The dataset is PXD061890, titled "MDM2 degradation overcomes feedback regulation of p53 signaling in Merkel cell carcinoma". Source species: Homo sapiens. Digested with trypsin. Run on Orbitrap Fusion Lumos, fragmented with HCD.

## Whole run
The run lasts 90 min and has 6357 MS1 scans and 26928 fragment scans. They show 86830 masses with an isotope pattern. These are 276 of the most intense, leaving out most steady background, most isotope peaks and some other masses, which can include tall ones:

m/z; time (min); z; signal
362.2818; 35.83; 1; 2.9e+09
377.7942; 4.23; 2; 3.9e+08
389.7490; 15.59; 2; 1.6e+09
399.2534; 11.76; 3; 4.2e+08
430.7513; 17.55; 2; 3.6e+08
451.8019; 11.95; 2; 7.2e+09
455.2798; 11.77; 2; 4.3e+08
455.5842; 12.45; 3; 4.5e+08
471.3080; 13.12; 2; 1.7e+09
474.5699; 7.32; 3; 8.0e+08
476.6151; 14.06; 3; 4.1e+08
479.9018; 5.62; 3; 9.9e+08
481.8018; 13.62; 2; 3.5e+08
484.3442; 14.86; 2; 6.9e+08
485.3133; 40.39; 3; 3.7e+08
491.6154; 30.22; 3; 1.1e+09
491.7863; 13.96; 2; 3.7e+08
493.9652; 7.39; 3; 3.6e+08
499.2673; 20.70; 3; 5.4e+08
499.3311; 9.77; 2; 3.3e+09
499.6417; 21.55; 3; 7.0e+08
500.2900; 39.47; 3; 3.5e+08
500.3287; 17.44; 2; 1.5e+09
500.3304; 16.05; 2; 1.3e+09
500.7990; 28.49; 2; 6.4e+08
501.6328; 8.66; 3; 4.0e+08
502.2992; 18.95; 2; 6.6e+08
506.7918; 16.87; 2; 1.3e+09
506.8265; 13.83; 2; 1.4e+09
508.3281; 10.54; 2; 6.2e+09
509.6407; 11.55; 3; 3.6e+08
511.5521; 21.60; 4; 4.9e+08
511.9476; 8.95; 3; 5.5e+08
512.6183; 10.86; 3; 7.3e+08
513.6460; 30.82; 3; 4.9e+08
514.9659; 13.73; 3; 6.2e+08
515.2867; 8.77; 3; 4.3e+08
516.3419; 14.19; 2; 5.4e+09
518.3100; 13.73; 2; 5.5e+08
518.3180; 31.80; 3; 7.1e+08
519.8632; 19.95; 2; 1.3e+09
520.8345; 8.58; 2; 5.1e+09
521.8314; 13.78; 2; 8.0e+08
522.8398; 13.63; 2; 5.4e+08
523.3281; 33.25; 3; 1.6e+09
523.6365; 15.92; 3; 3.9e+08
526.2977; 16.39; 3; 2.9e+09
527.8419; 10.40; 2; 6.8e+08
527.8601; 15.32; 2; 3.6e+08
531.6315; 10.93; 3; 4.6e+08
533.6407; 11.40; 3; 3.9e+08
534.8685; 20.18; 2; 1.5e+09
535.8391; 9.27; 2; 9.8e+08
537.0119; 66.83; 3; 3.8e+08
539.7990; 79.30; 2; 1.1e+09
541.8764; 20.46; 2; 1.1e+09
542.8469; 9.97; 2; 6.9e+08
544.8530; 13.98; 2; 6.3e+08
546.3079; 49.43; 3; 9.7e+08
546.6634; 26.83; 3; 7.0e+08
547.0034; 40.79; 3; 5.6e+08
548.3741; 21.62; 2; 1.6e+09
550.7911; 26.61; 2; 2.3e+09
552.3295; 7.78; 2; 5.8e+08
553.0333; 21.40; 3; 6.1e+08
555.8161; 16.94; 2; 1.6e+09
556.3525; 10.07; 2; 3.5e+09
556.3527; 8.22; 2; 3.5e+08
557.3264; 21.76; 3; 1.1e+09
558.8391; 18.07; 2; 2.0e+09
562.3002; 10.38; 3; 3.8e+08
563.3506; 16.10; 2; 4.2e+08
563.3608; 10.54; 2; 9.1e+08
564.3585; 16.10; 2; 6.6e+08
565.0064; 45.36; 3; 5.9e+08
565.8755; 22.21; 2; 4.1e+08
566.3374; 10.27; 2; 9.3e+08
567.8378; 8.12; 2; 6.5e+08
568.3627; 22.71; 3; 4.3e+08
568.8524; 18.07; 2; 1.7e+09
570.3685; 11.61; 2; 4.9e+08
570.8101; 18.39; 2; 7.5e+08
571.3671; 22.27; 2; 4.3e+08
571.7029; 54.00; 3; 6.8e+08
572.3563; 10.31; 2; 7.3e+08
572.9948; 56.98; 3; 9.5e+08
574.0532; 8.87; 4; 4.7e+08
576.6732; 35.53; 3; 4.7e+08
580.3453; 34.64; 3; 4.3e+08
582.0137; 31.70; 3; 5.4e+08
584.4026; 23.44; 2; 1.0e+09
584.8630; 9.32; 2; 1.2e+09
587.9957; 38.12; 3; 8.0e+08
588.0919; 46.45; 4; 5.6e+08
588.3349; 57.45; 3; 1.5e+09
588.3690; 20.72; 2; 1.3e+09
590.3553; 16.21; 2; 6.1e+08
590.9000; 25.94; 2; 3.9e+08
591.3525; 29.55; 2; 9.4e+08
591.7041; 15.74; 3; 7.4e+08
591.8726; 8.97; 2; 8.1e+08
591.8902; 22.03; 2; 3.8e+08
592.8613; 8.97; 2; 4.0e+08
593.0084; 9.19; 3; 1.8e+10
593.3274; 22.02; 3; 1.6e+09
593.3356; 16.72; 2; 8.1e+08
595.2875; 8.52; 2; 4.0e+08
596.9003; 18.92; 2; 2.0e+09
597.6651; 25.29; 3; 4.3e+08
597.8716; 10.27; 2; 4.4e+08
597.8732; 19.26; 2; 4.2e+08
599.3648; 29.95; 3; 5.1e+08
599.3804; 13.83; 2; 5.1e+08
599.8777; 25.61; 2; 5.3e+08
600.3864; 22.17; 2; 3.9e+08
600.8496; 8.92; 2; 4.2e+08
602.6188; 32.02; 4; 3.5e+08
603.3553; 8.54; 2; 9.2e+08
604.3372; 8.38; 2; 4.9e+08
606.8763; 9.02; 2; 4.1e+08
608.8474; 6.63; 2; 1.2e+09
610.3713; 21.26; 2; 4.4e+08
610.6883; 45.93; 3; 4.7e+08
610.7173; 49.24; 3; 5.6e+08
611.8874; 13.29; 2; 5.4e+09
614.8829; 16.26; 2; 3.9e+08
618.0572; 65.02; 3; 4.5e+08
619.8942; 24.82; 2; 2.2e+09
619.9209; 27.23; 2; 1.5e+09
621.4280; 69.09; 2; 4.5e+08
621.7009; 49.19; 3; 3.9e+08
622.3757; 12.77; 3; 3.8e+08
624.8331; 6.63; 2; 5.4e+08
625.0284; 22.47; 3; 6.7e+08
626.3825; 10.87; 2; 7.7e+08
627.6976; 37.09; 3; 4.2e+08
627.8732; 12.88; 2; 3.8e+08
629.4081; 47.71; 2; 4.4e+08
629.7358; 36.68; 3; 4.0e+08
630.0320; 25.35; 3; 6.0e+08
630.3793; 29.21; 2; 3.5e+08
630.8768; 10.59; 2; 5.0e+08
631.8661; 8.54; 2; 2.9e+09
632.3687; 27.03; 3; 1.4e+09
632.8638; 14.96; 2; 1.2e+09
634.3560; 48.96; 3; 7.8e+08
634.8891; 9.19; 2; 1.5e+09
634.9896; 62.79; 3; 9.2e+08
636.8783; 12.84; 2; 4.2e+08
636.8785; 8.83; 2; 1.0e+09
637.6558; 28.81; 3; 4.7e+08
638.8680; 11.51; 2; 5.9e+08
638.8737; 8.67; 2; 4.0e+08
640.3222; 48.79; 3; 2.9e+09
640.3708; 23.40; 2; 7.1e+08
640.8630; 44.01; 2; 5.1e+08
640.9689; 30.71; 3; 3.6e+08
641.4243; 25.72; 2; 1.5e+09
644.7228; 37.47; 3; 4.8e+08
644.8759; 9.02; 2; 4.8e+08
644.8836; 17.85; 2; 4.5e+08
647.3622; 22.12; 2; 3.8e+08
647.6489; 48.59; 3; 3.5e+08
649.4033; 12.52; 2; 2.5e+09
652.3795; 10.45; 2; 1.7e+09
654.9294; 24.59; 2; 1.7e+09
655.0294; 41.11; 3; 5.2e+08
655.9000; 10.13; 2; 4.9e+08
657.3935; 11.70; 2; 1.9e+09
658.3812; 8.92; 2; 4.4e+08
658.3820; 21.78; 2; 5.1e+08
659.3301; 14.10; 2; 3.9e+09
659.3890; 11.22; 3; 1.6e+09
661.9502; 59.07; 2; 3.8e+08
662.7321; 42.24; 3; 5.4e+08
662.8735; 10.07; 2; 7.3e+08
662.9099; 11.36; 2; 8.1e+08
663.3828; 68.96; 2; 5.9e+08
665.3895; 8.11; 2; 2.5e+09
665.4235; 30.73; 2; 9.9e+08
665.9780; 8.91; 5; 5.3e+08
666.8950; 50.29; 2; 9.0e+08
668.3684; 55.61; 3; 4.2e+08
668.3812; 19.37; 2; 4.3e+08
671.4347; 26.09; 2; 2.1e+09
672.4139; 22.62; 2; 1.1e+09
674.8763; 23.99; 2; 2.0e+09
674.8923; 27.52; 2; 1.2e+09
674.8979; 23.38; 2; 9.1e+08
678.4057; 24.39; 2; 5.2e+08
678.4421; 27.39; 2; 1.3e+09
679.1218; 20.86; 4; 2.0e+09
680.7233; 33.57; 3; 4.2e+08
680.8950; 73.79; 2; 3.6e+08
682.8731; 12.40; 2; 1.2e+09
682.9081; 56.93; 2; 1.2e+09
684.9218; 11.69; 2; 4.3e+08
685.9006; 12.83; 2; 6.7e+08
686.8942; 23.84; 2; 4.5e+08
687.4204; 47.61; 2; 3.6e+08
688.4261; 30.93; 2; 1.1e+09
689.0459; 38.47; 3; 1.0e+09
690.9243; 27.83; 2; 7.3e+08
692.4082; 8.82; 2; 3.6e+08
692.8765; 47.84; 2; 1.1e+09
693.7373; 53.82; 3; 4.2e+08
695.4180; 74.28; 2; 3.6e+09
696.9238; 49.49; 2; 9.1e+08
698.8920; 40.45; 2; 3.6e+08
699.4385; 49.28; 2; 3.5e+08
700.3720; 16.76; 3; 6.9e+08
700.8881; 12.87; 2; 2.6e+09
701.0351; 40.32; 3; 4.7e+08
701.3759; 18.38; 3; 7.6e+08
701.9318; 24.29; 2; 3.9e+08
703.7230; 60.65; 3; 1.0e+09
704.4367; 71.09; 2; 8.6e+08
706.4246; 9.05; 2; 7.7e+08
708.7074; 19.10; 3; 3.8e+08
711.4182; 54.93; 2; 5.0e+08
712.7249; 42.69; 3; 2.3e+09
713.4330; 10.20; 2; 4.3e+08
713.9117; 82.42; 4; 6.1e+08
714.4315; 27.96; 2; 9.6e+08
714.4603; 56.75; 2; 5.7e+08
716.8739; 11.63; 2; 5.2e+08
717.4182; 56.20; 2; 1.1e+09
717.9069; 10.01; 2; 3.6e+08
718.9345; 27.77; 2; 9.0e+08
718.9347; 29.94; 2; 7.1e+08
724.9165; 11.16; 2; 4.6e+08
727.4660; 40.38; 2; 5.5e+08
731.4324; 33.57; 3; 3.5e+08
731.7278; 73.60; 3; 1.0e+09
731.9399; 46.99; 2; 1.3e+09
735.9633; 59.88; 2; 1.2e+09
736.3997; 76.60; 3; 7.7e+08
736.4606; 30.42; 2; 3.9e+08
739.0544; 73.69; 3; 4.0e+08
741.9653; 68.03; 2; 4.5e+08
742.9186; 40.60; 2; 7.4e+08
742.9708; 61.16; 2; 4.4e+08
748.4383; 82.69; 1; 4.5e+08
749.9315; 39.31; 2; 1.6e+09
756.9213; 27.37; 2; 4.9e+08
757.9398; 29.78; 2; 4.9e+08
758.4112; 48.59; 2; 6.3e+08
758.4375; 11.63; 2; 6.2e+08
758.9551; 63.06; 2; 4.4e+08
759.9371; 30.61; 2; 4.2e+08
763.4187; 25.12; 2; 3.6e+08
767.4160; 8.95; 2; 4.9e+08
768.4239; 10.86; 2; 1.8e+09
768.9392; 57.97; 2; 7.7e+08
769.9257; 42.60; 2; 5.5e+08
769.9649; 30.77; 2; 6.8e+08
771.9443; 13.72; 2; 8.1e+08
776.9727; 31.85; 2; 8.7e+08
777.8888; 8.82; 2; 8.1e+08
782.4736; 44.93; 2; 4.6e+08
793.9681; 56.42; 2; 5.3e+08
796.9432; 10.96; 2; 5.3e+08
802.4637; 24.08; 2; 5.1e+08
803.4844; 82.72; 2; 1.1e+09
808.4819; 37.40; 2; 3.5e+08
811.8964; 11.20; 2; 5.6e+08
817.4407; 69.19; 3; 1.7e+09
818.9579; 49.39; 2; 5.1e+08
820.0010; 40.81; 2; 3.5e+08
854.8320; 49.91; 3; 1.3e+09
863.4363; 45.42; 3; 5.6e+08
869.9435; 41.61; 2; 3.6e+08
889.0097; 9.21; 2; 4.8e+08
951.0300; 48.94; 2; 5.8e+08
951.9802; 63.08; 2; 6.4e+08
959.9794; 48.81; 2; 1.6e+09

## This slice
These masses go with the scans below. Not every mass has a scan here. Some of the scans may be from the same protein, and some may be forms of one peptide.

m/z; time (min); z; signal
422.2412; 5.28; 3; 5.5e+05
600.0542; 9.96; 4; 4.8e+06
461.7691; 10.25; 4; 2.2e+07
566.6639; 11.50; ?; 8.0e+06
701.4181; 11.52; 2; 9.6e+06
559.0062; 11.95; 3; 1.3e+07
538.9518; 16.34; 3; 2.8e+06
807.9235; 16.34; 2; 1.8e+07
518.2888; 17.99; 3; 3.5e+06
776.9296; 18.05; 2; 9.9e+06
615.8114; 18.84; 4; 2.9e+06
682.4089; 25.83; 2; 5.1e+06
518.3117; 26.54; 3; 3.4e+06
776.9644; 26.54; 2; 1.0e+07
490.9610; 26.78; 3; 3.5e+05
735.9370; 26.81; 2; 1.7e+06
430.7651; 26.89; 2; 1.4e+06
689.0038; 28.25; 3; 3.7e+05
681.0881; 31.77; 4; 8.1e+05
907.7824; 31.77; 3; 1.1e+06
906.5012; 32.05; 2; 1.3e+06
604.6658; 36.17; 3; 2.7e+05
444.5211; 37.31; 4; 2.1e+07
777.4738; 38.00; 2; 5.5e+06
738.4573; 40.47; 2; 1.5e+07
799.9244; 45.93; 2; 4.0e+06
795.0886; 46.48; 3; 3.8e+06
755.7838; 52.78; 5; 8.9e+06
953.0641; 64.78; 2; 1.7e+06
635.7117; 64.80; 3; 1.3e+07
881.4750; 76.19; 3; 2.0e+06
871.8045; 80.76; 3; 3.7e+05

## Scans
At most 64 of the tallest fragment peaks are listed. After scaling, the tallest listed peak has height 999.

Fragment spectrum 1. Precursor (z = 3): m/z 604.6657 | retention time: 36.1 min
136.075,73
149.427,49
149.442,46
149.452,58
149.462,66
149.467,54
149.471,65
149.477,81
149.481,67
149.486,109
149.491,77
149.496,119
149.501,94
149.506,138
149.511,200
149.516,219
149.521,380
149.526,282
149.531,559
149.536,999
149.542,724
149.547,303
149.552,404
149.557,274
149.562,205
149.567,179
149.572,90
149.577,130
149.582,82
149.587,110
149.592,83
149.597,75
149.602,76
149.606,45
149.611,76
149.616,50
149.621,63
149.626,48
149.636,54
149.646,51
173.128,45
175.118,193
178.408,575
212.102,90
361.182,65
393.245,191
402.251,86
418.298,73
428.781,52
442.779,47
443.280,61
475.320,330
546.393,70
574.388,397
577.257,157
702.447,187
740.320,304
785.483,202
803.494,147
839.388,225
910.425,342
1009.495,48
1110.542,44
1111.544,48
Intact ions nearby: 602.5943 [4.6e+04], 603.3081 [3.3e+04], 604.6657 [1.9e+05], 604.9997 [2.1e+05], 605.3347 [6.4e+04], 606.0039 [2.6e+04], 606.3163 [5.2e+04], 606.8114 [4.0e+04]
Call: (+304.21)-LGVQTVAVYSEADR (99%)
Annotation:
175.12: y1
361.18: y3
577.26: y5
740.32: y6
839.39: y7
910.43: y8
1009.50: y9
1110.54: y10
418.30: b1
475.32: b2
574.39: b3
702.45: b4
803.49: b5
785.48: b5-H2O
546.39: a3
136.08: imm(Y)
1111.54: y10 M+1

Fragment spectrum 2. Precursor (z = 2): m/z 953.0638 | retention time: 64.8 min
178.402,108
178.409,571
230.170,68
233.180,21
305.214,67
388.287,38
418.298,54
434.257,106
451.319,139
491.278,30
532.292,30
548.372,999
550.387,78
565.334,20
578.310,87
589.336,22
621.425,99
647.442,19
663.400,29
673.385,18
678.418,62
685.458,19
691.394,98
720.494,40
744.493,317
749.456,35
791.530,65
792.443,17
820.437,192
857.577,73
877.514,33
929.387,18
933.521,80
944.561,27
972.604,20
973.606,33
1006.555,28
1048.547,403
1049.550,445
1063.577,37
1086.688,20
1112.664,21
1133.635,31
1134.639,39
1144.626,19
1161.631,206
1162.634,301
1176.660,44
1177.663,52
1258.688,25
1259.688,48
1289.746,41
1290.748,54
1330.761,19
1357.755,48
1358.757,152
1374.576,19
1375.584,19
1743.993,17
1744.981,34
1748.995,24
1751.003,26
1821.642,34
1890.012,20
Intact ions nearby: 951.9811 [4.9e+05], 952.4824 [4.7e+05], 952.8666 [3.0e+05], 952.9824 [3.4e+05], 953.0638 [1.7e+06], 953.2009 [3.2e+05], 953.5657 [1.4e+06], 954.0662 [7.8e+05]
Call: (+304.21)-EGSIEIDIPVPK(+304.21) (99%)
Annotation:
451.32: y1
548.37: y2
647.44: y3
744.49: y4
857.58: y5
972.60: y6
434.26: b1
491.28: b2
578.31: b3
691.39: b4
820.44: b5
933.52: b6
1048.55: b7
1161.63: b8
1258.69: b9
1357.76: b10
673.39: b4-H2O
663.40: a4
792.44: a5
1133.64: a8
305.21: cleaved tag
1049.55: b7 M+1
1134.64: a8 M+1

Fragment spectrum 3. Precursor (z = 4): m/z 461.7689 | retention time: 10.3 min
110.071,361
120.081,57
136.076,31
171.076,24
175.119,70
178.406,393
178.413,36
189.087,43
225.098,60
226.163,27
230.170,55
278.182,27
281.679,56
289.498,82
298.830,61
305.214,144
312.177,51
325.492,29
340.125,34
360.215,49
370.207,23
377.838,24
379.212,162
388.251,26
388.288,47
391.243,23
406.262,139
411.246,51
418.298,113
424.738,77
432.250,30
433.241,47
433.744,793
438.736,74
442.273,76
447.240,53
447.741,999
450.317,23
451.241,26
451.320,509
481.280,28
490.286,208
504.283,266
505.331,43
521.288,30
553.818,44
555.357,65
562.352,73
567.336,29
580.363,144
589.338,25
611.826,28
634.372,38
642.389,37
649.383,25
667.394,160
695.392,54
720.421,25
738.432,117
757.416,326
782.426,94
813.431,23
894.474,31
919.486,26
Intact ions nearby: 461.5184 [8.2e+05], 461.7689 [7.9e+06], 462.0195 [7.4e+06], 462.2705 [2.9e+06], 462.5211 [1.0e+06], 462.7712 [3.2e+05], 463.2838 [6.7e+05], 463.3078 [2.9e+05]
Call: (+304.21)-IHSDHLVASEK(+304.21) (99%)
Annotation:
451.32: y1
226.16: y1 2+
580.36: y2
667.39: y3
738.43: y4
418.30: b1
555.36: b2
278.18: b2 2+
642.39: b3
757.42: b4
379.21: b4 2+
894.47: b5
447.74: b5 2+
298.83: b5 3+
504.28: b6 2+
553.82: b7 2+
589.34: b8 2+
562.35: y2-H2O
281.68: y2-H2O 2+
649.38: y3-H2O
720.42: y4-H2O
370.21: b4-H2O 2+
438.74: b5-H2O 2+
225.10: internal HS
340.13: internal HSD
110.07: imm(H)
305.21: cleaved tag

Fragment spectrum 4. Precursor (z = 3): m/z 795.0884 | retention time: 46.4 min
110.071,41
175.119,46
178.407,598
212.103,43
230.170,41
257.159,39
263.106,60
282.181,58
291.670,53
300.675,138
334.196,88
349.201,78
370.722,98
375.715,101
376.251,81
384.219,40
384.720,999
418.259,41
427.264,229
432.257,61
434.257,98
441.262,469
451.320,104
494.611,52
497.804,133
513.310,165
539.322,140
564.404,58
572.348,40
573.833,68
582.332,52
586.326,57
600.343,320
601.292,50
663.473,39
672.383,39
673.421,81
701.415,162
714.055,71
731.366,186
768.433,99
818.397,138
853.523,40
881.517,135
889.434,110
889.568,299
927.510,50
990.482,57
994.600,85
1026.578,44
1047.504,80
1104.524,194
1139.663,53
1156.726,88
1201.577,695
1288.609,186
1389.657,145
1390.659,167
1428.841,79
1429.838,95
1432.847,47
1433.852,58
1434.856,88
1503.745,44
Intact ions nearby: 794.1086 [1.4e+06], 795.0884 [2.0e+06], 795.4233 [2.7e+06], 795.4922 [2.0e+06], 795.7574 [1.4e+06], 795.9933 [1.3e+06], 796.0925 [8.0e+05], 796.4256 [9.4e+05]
Call: (+304.21)-AHSPALLTSPGGTASPLC(+57.02)WR (99%)
Annotation:
175.12: y1
731.37: y5
818.40: y6
889.43: y7
990.48: y8
1047.50: y9
1104.52: y10
1201.58: y11
601.29: y11 2+
1288.61: y12
1389.66: y13
376.25: b1
513.31: b2
257.16: b2 2+
600.34: b3
300.68: b3 2+
349.20: b4 2+
768.43: b5
384.72: b5 2+
881.52: b6
441.26: b6 2+
994.60: b7
497.80: b7 2+
582.33: b3-H2O
291.67: b3-H2O 2+
375.72: b5-H2O 2+
432.26: b6-H2O 2+
539.32: b8-H2O 2+
572.35: a3
853.52: a6
212.10: internal PGG
282.18: internal PAL
110.07: imm(H)
1390.66: y13 M+1

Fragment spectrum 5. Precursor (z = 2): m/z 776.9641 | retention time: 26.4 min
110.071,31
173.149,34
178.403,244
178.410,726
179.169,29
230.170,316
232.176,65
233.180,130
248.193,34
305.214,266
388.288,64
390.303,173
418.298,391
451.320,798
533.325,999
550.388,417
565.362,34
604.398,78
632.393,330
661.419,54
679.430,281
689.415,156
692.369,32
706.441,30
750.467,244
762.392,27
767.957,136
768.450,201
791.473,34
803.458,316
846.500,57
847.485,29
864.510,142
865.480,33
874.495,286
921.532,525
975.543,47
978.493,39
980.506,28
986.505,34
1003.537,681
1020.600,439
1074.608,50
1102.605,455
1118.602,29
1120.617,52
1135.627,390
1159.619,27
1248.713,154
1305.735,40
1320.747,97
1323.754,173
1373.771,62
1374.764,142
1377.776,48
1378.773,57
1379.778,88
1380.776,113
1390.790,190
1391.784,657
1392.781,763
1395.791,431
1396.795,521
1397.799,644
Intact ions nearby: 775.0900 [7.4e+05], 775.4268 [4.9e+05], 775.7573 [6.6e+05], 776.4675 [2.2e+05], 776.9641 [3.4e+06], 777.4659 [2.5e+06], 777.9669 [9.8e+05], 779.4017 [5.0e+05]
Call: (+304.21)-LDVGNAEVK(+304.21) (99%)
Annotation:
451.32: y1
550.39: y2
679.43: y3
750.47: y4
864.51: y5
921.53: y6
1020.60: y7
1135.63: y8
418.30: b1
533.33: b2
632.39: b3
689.42: b4
803.46: b5
874.50: b6
1003.54: b7
1102.61: b8
661.42: y3-H2O
846.50: y5-H2O
847.49: y5-NH3
1118.60: y8-NH3
986.51: b7-NH3
390.30: a1
604.40: a3
975.54: a7
1074.61: a8
767.96: p-H2O 2+
768.45: p-NH3 2+
305.21: cleaved tag

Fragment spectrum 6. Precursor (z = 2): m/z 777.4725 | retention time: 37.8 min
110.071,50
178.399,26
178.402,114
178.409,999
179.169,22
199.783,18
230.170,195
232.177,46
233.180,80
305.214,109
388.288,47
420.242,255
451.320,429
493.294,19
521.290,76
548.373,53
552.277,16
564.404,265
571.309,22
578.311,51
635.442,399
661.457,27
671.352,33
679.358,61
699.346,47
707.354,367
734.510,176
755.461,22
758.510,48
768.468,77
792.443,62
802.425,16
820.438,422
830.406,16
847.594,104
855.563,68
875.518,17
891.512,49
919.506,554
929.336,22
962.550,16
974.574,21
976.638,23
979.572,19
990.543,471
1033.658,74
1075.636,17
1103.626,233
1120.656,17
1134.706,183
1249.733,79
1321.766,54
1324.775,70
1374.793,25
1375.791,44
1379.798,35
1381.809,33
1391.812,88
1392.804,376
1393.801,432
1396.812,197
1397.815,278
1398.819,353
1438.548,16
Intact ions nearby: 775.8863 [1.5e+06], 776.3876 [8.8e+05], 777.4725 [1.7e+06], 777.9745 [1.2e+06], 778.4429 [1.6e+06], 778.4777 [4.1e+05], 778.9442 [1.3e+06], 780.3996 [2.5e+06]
Call: (+304.21)-DTGELVALK(+304.21) (99%)
Annotation:
451.32: y1
564.40: y2
635.44: y3
734.51: y4
847.59: y5
976.64: y6
1033.66: y7
1134.71: y8
420.24: b1
521.29: b2
578.31: b3
707.35: b4
820.44: b5
919.51: b6
990.54: b7
1103.63: b8
802.43: b5-H2O
493.29: a2
679.36: a4
792.44: a5
891.51: a6
962.55: a7
1075.64: a8
768.47: p-H2O 2+
305.21: cleaved tag

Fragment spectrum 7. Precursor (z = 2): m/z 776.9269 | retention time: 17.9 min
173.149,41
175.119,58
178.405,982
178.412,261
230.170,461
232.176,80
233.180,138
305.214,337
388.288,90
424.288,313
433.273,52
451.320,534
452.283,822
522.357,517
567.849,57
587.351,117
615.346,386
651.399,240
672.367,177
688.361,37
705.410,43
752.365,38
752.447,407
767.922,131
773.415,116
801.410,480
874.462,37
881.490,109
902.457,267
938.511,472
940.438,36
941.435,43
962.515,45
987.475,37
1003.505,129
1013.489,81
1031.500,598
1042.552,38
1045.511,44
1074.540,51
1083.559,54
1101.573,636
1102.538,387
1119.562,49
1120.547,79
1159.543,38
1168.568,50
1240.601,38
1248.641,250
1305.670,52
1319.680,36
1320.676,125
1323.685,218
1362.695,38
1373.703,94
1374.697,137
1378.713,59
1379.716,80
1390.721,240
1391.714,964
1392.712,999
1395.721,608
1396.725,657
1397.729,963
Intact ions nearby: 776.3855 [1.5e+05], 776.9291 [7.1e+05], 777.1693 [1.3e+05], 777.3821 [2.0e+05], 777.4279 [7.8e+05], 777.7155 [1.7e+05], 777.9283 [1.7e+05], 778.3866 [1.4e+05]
Call: (+304.21)-FYGETEAK(+304.21) (99%)
Annotation:
451.32: y1
522.36: y2
651.40: y3
752.45: y4
881.49: y5
938.51: y6
1101.57: y7
452.28: b1
615.35: b2
672.37: b3
801.41: b4
902.46: b5
1031.50: b6
1102.54: b7
1083.56: y7-H2O
1013.49: b6-H2O
424.29: a1
587.35: a2
773.42: a4
874.46: a5
1003.51: a6
1074.54: a7
767.92: p-H2O 2+
305.21: cleaved tag

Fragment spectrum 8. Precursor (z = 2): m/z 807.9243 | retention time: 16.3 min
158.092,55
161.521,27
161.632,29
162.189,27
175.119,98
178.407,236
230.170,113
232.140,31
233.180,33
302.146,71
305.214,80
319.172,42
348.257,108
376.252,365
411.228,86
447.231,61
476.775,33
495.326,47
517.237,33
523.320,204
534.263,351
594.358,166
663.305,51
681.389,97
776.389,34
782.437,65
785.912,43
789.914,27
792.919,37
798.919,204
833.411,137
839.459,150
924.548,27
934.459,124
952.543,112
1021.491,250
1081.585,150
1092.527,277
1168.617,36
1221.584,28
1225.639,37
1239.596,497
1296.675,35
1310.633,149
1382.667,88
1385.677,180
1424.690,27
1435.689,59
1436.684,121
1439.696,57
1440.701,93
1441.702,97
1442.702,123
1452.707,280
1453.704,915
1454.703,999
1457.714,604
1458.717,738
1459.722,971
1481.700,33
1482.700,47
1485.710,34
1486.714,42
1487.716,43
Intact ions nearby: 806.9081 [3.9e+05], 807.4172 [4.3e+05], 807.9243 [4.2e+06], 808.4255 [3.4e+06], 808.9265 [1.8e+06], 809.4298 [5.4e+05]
Call: (+304.21)-AFASTGLESGASGR (99%)
Annotation:
175.12: y1
232.14: y2
319.17: y3
447.23: y5
534.26: y6
663.31: y7
776.39: y8
833.41: y9
934.46: y10
1021.49: y11
1092.53: y12
1239.60: y13
376.25: b1
523.32: b2
594.36: b3
681.39: b4
782.44: b5
839.46: b6
952.54: b7
1081.59: b8
1168.62: b9
1225.64: b10
1296.68: b11
158.09: y1-NH3
302.15: y3-NH3
517.24: y6-NH3
1221.58: y13-H2O
348.26: a1
495.33: a2
924.55: a7
798.92: p-H2O 2+
305.21: cleaved tag

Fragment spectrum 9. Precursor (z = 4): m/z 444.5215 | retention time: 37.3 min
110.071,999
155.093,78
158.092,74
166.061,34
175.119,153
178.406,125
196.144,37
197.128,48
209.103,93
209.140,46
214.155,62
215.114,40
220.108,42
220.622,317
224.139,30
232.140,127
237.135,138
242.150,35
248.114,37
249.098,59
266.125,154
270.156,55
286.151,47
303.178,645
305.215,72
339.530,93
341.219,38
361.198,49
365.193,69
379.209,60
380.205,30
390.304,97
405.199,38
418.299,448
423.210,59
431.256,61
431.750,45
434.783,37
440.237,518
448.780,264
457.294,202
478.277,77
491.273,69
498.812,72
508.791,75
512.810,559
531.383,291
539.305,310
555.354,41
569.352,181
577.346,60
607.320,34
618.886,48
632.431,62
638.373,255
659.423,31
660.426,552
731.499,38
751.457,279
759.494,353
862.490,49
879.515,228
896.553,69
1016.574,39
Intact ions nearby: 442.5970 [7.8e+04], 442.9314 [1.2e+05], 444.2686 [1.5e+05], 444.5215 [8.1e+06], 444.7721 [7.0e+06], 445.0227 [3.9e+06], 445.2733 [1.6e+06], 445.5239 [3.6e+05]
Call: (+304.21)-LLEVHQLVVHAGR (99%)
Annotation:
175.12: y1
232.14: y2
303.18: y3
440.24: y4
220.62: y4 2+
539.31: y5
270.16: y5 2+
638.37: y6
751.46: y7
879.52: y8
1016.57: y9
508.79: y9 2+
339.53: y9 3+
418.30: b1
531.38: b2
660.43: b3
759.49: b4
896.55: b5
448.78: b5 2+
512.81: b6 2+
569.35: b7 2+
618.89: b8 2+
158.09: y1-NH3
215.11: y2-NH3
286.15: y3-NH3
423.21: y4-NH3
862.49: y8-NH3
431.75: y8-NH3 2+
390.30: a1
632.43: a3
731.50: a4
209.10: internal HA
209.14: internal VH-CO
214.16: internal QL-CO
237.14: internal VH
242.15: internal QL
266.13: internal HQ
341.22: internal QLV
365.19: internal VHQ
379.21: internal HQL
478.28: internal VHQL
110.07: imm(H)
305.22: cleaved tag

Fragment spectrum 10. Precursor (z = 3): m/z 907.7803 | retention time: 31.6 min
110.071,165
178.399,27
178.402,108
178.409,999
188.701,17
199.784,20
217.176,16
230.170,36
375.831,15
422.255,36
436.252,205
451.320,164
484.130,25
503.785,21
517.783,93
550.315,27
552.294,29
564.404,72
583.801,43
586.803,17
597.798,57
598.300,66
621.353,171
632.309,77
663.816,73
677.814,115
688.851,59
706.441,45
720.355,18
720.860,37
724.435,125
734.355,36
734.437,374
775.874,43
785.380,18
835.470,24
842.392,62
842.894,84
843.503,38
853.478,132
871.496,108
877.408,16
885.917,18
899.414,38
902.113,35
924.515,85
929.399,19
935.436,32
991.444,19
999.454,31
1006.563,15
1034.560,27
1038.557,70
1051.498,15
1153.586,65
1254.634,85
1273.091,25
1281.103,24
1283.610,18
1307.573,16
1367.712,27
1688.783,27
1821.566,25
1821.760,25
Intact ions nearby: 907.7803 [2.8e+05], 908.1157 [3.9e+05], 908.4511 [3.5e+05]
Call: (+304.21)-GSTALHYC(+57.02)C(+57.02)LTDNAEC(+57.02)LK(+304.21) (99%)
Annotation:
451.32: y1
564.40: y2
724.44: y3
853.48: y4
924.52: y5
1038.56: y6
1153.59: y7
1254.63: y8
1367.71: y9
550.32: b3
621.35: b4
734.44: b5
871.50: b6
436.25: b6 2+
1034.56: b7
517.78: b7 2+
597.80: b8 2+
677.81: b9 2+
734.36: b10 2+
842.39: b12 2+
899.41: b13 2+
999.45: b15 2+
835.47: y4-H2O
775.87: b11-H2O 2+
706.44: a5
843.50: a6
1006.56: a7
902.11: p-NH3 3+
484.13: internal YC(+57.02)C(+57.02)
110.07: imm(H)
598.30: b8 2+ M+1
842.89: b12 2+ M+1

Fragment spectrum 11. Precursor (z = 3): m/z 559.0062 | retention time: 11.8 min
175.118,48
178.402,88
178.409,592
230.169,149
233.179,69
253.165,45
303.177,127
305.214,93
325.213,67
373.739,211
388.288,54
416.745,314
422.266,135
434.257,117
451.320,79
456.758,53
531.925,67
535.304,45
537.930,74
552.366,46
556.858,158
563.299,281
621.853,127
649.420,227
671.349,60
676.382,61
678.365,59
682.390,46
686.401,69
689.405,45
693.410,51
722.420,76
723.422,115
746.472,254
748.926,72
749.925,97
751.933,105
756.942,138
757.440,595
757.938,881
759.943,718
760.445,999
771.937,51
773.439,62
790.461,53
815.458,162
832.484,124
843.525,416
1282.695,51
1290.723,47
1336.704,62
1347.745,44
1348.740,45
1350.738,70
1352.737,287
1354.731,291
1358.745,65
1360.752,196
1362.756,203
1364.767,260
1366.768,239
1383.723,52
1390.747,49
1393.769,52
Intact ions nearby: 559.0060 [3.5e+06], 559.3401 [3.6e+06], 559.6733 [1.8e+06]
Call: (+304.21)-EELRPPPTK(+304.21) (99%)
Annotation:
451.32: y1
552.37: y2
649.42: y3
325.21: y3 2+
746.47: y4
373.74: y4 2+
843.53: y5
422.27: y5 2+
556.86: y7 2+
434.26: b1
563.30: b2
676.38: b3
832.48: b4
416.75: b4 2+
815.46: b4-NH3
456.76: b5-NH3 2+
535.30: a2
305.21: cleaved tag

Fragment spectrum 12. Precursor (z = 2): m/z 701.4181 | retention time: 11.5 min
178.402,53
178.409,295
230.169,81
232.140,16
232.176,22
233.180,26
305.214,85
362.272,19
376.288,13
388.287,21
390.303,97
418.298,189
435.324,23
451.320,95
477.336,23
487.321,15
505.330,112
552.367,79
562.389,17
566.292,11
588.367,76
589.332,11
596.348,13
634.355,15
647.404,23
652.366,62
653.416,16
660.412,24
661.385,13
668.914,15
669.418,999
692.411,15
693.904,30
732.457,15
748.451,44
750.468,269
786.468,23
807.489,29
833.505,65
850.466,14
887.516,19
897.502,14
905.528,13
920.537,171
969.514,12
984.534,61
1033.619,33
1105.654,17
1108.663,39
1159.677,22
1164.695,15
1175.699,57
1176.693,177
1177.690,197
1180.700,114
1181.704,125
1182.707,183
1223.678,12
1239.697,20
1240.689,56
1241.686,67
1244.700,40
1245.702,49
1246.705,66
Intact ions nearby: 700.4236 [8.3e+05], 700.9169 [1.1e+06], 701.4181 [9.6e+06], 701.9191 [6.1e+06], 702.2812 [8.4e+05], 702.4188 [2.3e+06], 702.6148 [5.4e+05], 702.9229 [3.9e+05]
Call: (+304.21)-ISM(+15.99)PTTK(+304.21) (99%)
Annotation:
451.32: y1
552.37: y2
653.42: y3
750.47: y4
897.50: y5
984.53: y6
418.30: b1
505.33: b2
652.37: b3
850.47: b5
732.46: y4-H2O
833.51: y5-CH4SO
920.54: y6-CH4SO
487.32: b2-H2O
588.37: b3-CH4SO
634.36: b3-H2O
786.47: b5-CH4SO
887.52: b6-CH4SO
390.30: a1
477.34: a2
669.42: p-CH4SO 2+
692.41: p-H2O 2+
305.21: cleaved tag

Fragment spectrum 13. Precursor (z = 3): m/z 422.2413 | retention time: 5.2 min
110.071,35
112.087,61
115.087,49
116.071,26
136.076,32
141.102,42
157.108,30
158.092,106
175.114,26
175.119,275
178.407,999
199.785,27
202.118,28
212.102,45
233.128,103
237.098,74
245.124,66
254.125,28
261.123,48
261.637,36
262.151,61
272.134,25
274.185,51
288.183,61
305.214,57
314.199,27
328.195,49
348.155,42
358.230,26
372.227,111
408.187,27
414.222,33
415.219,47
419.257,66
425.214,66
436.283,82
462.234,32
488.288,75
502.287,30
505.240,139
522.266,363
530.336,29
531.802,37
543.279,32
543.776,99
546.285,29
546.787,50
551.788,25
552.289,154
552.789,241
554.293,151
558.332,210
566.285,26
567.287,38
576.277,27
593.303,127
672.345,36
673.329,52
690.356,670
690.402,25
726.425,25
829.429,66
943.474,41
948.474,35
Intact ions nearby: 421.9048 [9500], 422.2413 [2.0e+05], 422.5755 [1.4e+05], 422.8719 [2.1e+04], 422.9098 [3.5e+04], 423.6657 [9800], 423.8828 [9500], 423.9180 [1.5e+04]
Call: (+304.21)-NRPAPYSR (99%)
Annotation:
175.12: y1
262.15: y2
425.21: y3
522.27: y4
261.64: y4 2+
593.30: y5
690.36: y6
419.26: b1
288.18: b2 2+
372.23: b4 2+
502.29: b6 2+
157.11: y1-H2O
158.09: y1-NH3
245.12: y2-NH3
408.19: y3-NH3
505.24: y4-NH3
576.28: y5-NH3
672.35: y6-H2O
673.33: y6-NH3
829.43: y7-NH3
415.22: y7-NH3 2+
558.33: b2-NH3
328.20: b3-NH3 2+
726.43: b4-NH3
233.13: internal PY-CO
261.12: internal PY
348.16: internal PYS
112.09: imm(R-NH3)
136.08: imm(Y)
305.21: cleaved tag

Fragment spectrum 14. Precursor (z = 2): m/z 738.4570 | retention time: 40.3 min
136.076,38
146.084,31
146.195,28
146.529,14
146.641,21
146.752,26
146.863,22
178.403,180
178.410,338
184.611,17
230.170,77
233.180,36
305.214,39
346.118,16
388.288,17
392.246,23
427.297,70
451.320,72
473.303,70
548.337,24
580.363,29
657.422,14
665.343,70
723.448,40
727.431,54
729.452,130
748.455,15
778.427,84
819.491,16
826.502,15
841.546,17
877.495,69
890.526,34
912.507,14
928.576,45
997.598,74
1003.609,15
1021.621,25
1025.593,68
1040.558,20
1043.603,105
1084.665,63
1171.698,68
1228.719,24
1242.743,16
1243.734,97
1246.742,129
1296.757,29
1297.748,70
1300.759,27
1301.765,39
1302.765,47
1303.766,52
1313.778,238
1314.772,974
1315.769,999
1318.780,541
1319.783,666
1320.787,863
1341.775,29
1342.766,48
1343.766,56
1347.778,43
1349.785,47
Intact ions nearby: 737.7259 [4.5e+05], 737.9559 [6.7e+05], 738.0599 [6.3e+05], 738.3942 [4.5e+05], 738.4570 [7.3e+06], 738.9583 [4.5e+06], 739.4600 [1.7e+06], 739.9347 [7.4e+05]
Call: (+304.21)-SRSPHRK(+304.21) (90%)
Annotation:
451.32: y1
1084.67: y6
392.25: b1
1025.59: b6
997.60: a6
729.45: p-H2O 2+
305.21: cleaved tag

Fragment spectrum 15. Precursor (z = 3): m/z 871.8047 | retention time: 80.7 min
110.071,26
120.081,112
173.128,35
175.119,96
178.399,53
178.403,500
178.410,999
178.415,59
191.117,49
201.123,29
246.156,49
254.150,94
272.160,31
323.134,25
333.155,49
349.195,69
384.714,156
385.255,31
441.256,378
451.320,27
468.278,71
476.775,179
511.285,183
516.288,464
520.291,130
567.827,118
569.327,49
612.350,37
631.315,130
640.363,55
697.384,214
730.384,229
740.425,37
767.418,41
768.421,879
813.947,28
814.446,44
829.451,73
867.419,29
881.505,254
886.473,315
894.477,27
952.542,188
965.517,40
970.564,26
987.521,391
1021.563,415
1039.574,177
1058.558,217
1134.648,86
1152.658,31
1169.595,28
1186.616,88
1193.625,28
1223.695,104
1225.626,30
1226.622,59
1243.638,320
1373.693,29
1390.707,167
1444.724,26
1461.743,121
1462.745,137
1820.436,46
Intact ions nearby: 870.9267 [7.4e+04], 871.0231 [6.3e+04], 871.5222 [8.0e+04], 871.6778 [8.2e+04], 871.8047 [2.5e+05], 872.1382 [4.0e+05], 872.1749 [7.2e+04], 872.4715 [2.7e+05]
Call: (+304.21)-YTAGAIASIAFGQATGVVDGNVAR (99%)
Annotation:
175.12: y1
246.16: y2
516.29: y5
631.32: y6
730.38: y7
829.45: y8
886.47: y9
987.52: y10
1058.56: y11
1186.62: y12
1243.64: y13
1390.71: y14
1461.74: y15
468.28: b1
569.33: b2
640.36: b3
697.38: b4
768.42: b5
881.51: b6
952.54: b7
1039.57: b8
1152.66: b9
1223.70: b10
441.26: y4-H2O
1169.60: y12-NH3
1225.63: y13-H2O
1226.62: y13-NH3
1444.72: y15-NH3
1021.56: b8-H2O
1134.65: b9-H2O
740.43: a5
173.13: internal SI-CO
201.12: internal SI
254.15: internal IAS-H2O
272.16: internal IAS
333.16: internal FGQ
120.08: imm(F)
1462.75: y15 M+1

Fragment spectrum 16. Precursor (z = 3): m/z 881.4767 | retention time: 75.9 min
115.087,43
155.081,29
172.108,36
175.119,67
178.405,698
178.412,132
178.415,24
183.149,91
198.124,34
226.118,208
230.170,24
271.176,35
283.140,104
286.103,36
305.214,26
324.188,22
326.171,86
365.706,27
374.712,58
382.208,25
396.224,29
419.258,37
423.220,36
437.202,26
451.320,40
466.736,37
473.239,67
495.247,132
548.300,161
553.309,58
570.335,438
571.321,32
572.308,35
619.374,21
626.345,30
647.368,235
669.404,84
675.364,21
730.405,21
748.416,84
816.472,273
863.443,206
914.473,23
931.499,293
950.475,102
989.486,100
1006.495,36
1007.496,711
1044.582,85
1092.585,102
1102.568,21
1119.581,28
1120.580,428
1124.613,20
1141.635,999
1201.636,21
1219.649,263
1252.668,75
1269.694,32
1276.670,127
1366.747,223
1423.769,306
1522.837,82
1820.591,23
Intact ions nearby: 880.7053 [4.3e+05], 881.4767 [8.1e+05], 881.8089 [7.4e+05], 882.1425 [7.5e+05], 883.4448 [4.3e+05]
Call: (+304.21)-NEVTDSGIVGPQPIDFVPNALR (99%)
Annotation:
175.12: y1
570.34: y5
669.40: y6
816.47: y7
931.50: y8
1044.58: y9
1141.64: y10
571.32: y10 2+
1269.69: y11
1366.75: y12
1423.77: y13
1522.84: y14
419.26: b1
548.30: b2
647.37: b3
748.42: b4
863.44: b5
950.48: b6
1007.50: b7
1120.58: b8
1219.65: b9
1276.67: b10
271.18: y2-NH3
553.31: y5-NH3
914.47: y8-NH3
1124.61: y10-NH3
1252.67: y11-NH3
626.35: y11-H2O 2+
675.36: y12-NH3 2+
730.41: b4-H2O
989.49: b7-H2O
1102.57: b8-H2O
1201.64: b9-H2O
619.37: a3
1092.59: a8
155.08: internal GP
198.12: internal PQ-CO
226.12: internal PQ
283.14: internal GPQ
326.17: internal PID
382.21: internal VGPQ
396.22: internal PNAL
473.24: internal PIDF
572.31: internal PIDFV
305.21: cleaved tag

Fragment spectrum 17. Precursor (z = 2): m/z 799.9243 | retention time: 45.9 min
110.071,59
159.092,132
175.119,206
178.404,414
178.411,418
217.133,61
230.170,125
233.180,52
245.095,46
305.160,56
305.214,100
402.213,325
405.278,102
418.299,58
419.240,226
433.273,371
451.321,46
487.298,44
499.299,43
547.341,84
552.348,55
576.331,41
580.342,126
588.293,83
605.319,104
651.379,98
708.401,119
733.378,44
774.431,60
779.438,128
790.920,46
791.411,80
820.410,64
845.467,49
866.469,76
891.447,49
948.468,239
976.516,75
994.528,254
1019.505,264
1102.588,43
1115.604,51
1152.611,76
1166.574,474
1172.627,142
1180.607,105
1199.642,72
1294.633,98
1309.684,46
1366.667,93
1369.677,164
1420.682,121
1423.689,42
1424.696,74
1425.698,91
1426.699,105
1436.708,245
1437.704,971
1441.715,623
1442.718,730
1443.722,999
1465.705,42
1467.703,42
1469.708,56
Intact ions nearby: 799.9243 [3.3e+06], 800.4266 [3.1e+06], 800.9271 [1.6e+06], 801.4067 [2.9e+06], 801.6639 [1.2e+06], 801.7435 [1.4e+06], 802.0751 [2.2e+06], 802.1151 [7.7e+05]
Call: (+304.21)-QFAGASQWPFR (99%)
Annotation:
175.12: y1
419.24: y3
605.32: y4
733.38: y5
820.41: y6
891.45: y7
948.47: y8
1019.51: y9
1166.57: y10
433.27: b1
580.34: b2
651.38: b3
708.40: b4
779.44: b5
866.47: b6
994.53: b7
1180.61: b8
305.16: y2-NH3
402.21: y3-NH3
588.29: y4-NH3
976.52: b7-H2O
405.28: a1
552.35: a2
1152.61: a8
790.92: p-H2O 2+
791.41: p-NH3 2+
159.09: imm(W)
305.21: cleaved tag

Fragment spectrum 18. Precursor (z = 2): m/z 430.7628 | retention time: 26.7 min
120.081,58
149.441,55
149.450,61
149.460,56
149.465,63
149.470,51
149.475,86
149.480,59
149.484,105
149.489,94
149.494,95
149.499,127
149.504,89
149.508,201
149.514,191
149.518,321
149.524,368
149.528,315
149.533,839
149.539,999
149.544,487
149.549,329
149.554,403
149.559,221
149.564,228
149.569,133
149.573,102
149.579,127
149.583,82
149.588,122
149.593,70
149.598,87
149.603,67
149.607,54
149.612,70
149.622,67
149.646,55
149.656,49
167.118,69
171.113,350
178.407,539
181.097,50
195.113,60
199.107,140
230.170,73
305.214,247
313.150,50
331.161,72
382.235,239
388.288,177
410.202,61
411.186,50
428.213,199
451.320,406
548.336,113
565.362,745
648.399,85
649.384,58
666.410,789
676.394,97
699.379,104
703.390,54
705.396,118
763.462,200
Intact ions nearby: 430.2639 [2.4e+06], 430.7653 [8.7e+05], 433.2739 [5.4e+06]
Call: unknown

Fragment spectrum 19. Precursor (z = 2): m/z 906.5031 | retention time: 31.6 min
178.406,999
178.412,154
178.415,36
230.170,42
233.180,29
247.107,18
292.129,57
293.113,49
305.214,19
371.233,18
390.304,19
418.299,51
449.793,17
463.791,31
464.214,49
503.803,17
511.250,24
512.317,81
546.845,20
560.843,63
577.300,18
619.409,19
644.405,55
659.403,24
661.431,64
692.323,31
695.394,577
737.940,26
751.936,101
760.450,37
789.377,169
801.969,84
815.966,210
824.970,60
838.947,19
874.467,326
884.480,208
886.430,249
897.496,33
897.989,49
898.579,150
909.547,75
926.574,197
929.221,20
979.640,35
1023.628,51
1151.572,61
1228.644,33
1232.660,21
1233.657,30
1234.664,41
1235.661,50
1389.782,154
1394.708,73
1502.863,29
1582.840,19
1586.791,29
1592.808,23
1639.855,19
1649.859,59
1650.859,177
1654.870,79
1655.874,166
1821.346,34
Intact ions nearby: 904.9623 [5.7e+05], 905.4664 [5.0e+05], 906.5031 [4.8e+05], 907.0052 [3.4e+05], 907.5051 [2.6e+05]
Call: (+304.21)-LSRPPAPPPGDLQY (99%)
Annotation:
692.32: y6
789.38: y7
886.43: y8
1151.57: y11
1394.71: y13
418.30: b1
661.43: b3
926.57: b6
1023.63: b7
512.32: b7 2+
560.84: b8 2+
1389.78: b11
695.39: b11 2+
1502.86: b12
751.94: b12 2+
815.97: b13 2+
292.13: y2-H2O
293.11: y2-NH3
644.41: b3-NH3
909.55: b6-NH3
503.80: b7-NH3 2+
390.30: a1
898.58: a6
897.50: p-H2O 2+
897.99: p-NH3 2+
464.21: internal PPPGD
511.25: internal PGDLQ
577.30: internal PPPGDL
305.21: cleaved tag

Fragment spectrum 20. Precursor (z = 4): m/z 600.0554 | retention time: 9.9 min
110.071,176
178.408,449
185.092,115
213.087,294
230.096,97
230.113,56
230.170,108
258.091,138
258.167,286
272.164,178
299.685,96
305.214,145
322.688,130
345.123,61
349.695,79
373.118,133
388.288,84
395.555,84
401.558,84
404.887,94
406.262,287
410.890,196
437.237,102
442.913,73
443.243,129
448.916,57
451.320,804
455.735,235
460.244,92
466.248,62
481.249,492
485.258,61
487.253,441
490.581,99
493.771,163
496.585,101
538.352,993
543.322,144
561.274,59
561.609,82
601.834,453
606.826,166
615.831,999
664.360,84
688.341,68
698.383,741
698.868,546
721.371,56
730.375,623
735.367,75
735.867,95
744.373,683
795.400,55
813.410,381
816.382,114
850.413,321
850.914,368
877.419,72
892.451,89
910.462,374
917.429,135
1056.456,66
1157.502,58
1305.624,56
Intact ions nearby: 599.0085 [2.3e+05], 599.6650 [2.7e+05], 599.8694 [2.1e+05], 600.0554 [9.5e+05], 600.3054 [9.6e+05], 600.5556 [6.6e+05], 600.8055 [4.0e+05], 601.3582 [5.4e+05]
Call: (+304.21)-THTGERPFPC(+57.02)PDC(+57.02)SK(+304.21) (99%)
Annotation:
451.32: y1
538.35: y2
698.38: y3
349.70: y3 2+
813.41: y4
910.46: y5
455.74: y5 2+
877.42: y12 2+
406.26: b1
543.32: b2
272.16: b2 2+
322.69: b3 2+
493.77: b6 2+
615.83: b8 2+
410.89: b8 3+
664.36: b9 2+
443.24: b9 3+
744.37: b10 2+
496.59: b10 3+
850.41: b12 2+
795.40: y4-H2O
892.45: y5-H2O
485.26: b6-NH3 2+
606.83: b8-H2O 2+
735.37: b10-H2O 2+
735.87: b10-NH3 2+
185.09: internal PD-CO
213.09: internal PD
230.10: internal PC(+57.02)-CO
258.09: internal PC(+57.02)
373.12: internal C(+57.02)PD
110.07: imm(H)
305.21: cleaved tag
850.91: b12 2+ M+1

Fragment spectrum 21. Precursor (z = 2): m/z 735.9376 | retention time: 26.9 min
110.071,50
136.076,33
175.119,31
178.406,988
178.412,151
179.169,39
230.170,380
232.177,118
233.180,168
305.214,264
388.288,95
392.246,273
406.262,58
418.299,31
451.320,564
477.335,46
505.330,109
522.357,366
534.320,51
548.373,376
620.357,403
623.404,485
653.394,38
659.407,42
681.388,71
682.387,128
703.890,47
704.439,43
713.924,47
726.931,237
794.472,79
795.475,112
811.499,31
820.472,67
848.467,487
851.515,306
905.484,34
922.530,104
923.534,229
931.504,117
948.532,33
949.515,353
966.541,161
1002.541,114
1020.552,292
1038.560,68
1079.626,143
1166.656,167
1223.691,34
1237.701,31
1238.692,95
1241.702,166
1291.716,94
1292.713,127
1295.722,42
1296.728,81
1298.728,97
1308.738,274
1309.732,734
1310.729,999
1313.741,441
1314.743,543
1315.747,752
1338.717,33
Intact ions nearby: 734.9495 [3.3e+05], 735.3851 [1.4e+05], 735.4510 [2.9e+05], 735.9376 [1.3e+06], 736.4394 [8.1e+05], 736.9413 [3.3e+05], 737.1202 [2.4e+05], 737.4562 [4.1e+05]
Call: (+304.21)-SLDIDTAK(+304.21) (99%)
Annotation:
451.32: y1
522.36: y2
623.40: y3
851.52: y5
966.54: y6
1079.63: y7
392.25: b1
505.33: b2
620.36: b3
848.47: b5
949.52: b6
1020.55: b7
948.53: y6-H2O
931.50: b6-H2O
1002.54: b7-H2O
477.34: a2
820.47: a5
726.93: p-H2O 2+
305.21: cleaved tag

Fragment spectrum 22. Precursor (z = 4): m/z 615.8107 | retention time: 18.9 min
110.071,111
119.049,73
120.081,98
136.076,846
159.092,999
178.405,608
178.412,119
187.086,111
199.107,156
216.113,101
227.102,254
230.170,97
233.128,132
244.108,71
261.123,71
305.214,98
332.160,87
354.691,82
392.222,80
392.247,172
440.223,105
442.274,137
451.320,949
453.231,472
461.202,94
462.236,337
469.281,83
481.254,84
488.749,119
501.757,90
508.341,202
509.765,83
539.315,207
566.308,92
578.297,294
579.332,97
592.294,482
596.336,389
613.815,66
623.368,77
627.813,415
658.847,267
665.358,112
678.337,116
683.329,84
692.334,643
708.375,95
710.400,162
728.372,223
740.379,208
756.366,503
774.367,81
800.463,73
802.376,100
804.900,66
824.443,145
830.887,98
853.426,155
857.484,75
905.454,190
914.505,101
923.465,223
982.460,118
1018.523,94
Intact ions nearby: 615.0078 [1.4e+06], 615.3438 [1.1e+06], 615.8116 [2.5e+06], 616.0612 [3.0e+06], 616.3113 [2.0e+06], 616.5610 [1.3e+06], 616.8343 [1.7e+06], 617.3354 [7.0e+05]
Call: (+304.21)-HHEGGTPYAEYGGWYK(+304.21) (99%)
Annotation:
451.32: y1
800.46: y3
857.48: y4
914.51: y5
442.27: b1
579.33: b2
708.38: b3
354.69: b3 2+
923.47: b6
462.24: b6 2+
592.29: b8 2+
627.81: b9 2+
692.33: b10 2+
802.38: b12 2+
830.89: b13 2+
392.22: y3-NH3 2+
905.45: b6-H2O
453.23: b6-H2O 2+
501.76: b7-H2O 2+
683.33: b10-H2O 2+
199.11: internal TP
216.11: internal GW-CO
233.13: internal PY-CO
244.11: internal GW
261.12: internal PY
332.16: internal PYA
461.20: internal PYAE
110.07: imm(H)
136.08: imm(Y)
159.09: imm(W)
305.21: cleaved tag

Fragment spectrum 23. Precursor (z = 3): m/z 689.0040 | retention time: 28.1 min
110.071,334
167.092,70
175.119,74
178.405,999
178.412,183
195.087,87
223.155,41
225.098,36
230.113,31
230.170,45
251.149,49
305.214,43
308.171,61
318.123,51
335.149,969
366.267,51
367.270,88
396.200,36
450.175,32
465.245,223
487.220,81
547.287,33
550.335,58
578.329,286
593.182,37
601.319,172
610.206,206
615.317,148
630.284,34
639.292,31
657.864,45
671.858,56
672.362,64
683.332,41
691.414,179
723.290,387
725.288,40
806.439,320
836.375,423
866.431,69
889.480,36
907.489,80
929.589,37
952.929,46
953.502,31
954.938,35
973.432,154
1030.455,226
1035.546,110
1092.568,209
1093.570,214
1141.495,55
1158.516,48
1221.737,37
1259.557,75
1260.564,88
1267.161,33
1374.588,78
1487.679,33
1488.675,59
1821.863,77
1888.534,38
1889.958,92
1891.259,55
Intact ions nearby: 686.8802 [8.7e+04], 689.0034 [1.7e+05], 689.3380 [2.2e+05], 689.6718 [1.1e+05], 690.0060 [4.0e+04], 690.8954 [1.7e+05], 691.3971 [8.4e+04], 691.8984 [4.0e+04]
Call: (+304.21)-C(+57.02)LLDTQGHLIC(+57.02)DC(+57.02)R (99%)
Annotation:
175.12: y1
335.15: y2
450.18: y3
610.21: y4
723.29: y5
836.38: y6
973.43: y7
487.22: y7 2+
1030.46: y8
1158.52: y9
1259.56: y10
630.28: y10 2+
1374.59: y11
1487.68: y12
465.25: b1
578.33: b2
691.41: b3
806.44: b4
907.49: b5
1035.55: b6
1092.57: b7
615.32: b8 2+
671.86: b9 2+
318.12: y2-NH3
593.18: y4-NH3
1141.50: y9-NH3
889.48: b5-H2O
550.34: a2
683.33: p-NH3 3+
167.09: internal GH-CO
195.09: internal GH
223.16: internal HL-CO
230.11: internal TQ
251.15: internal HL
308.17: internal GHL
110.07: imm(H)
305.21: cleaved tag
672.36: b9 2+ M+1
1093.57: b7 M+1
1260.56: y10 M+1
1488.68: y12 M+1

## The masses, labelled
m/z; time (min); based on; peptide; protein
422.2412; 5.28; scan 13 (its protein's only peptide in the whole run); (+304.21)-NRPAPYSR; ALYREF (rests on one peptide)
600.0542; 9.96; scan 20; (+304.21)-THTGERPFPC(+57.02)PDC(+57.02)SK(+304.21); ZNF574
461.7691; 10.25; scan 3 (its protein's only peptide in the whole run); (+304.21)-IHSDHLVASEK(+304.21); BLOC1S5 (rests on one peptide)
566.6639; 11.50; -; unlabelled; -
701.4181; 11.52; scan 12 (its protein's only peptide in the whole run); (+304.21)-ISM(+15.99)PTTK(+304.21); UBN2 (rests on one peptide)
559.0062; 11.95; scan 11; (+304.21)-EELRPPPTK(+304.21); AHDC1
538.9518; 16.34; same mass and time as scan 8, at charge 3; (+304.21)-AFASTGLESGASGR; AHDC1
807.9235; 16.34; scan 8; (+304.21)-AFASTGLESGASGR; AHDC1
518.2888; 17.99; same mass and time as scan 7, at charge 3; (+304.21)-FYGETEAK(+304.21); AFG2A
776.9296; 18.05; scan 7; (+304.21)-FYGETEAK(+304.21); AFG2A
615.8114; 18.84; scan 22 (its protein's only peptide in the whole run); (+304.21)-HHEGGTPYAEYGGWYK(+304.21); KLC4 (rests on one peptide)
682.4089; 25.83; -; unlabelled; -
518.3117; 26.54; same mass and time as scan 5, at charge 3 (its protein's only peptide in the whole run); (+304.21)-LDVGNAEVK(+304.21); BCAP31 (rests on one peptide)
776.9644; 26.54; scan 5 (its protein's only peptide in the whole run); (+304.21)-LDVGNAEVK(+304.21); BCAP31 (rests on one peptide)
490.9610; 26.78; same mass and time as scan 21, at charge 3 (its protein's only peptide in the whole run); (+304.21)-SLDIDTAK(+304.21); DCUN1D5 (rests on one peptide)
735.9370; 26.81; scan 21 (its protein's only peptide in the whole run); (+304.21)-SLDIDTAK(+304.21); DCUN1D5 (rests on one peptide)
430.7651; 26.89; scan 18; unlabelled; -
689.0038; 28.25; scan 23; (+304.21)-C(+57.02)LLDTQGHLIC(+57.02)DC(+57.02)R; NTN3
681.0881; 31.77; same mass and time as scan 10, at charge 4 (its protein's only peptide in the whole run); (+304.21)-GSTALHYC(+57.02)C(+57.02)LTDNAEC(+57.02)LK(+304.21); ASAP2 (rests on one peptide)
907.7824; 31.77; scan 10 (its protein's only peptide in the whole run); (+304.21)-GSTALHYC(+57.02)C(+57.02)LTDNAEC(+57.02)LK(+304.21); ASAP2 (rests on one peptide)
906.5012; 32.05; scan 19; (+304.21)-LSRPPAPPPGDLQY; AHDC1
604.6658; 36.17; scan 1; (+304.21)-LGVQTVAVYSEADR; MCCC1
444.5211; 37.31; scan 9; (+304.21)-LLEVHQLVVHAGR; ZNF574
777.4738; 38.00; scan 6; (+304.21)-DTGELVALK(+304.21); CDK12
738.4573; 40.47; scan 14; (+304.21)-SRSPHRK(+304.21); CDK12
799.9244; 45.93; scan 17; (+304.21)-QFAGASQWPFR; AHDC1
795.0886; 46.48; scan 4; (+304.21)-AHSPALLTSPGGTASPLC(+57.02)WR; NTN3
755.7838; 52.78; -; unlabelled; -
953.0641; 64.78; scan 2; (+304.21)-EGSIEIDIPVPK(+304.21); MCCC1
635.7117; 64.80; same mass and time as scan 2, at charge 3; (+304.21)-EGSIEIDIPVPK(+304.21); MCCC1
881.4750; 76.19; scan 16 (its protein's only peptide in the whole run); (+304.21)-NEVTDSGIVGPQPIDFVPNALR; GLT8D1 (rests on one peptide)
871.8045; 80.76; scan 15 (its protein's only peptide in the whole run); (+304.21)-YTAGAIASIAFGQATGVVDGNVAR; MUTYH (rests on one peptide)

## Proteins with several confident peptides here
- Scans 1 and 2: 2 peptides of Methylcrotonoyl-CoA carboxylase subunit alpha, mitochondrial (MCCC1, Q96RQ3). These scans cover residues 71-84 and 624-635 of its 725 residues.
- Scans 4 and 23: 2 peptides of Netrin-3 (NTN3, O00634). These scans cover residues 75-94 and 264-277 of its 580 residues.
- Scans 6 and 14: 2 peptides of Cyclin-dependent kinase 12 (CDK12, Q9NYV4). These scans cover residues 220-226 and 748-756 of its 1490 residues.
- Scans 8, 11, 17 and 19: 4 peptides of Transcription factor Gibbin (AHDC1, Q5TGY3). These scans cover residues 152-165, 800-813, 1101-1111 and 1410-1418 of its 1603 residues.
- Scans 9 and 20: 2 peptides of Zinc finger protein 574 (ZNF574, Q6ZN55). These scans cover residues 516-530 and 621-633 of its 896 residues.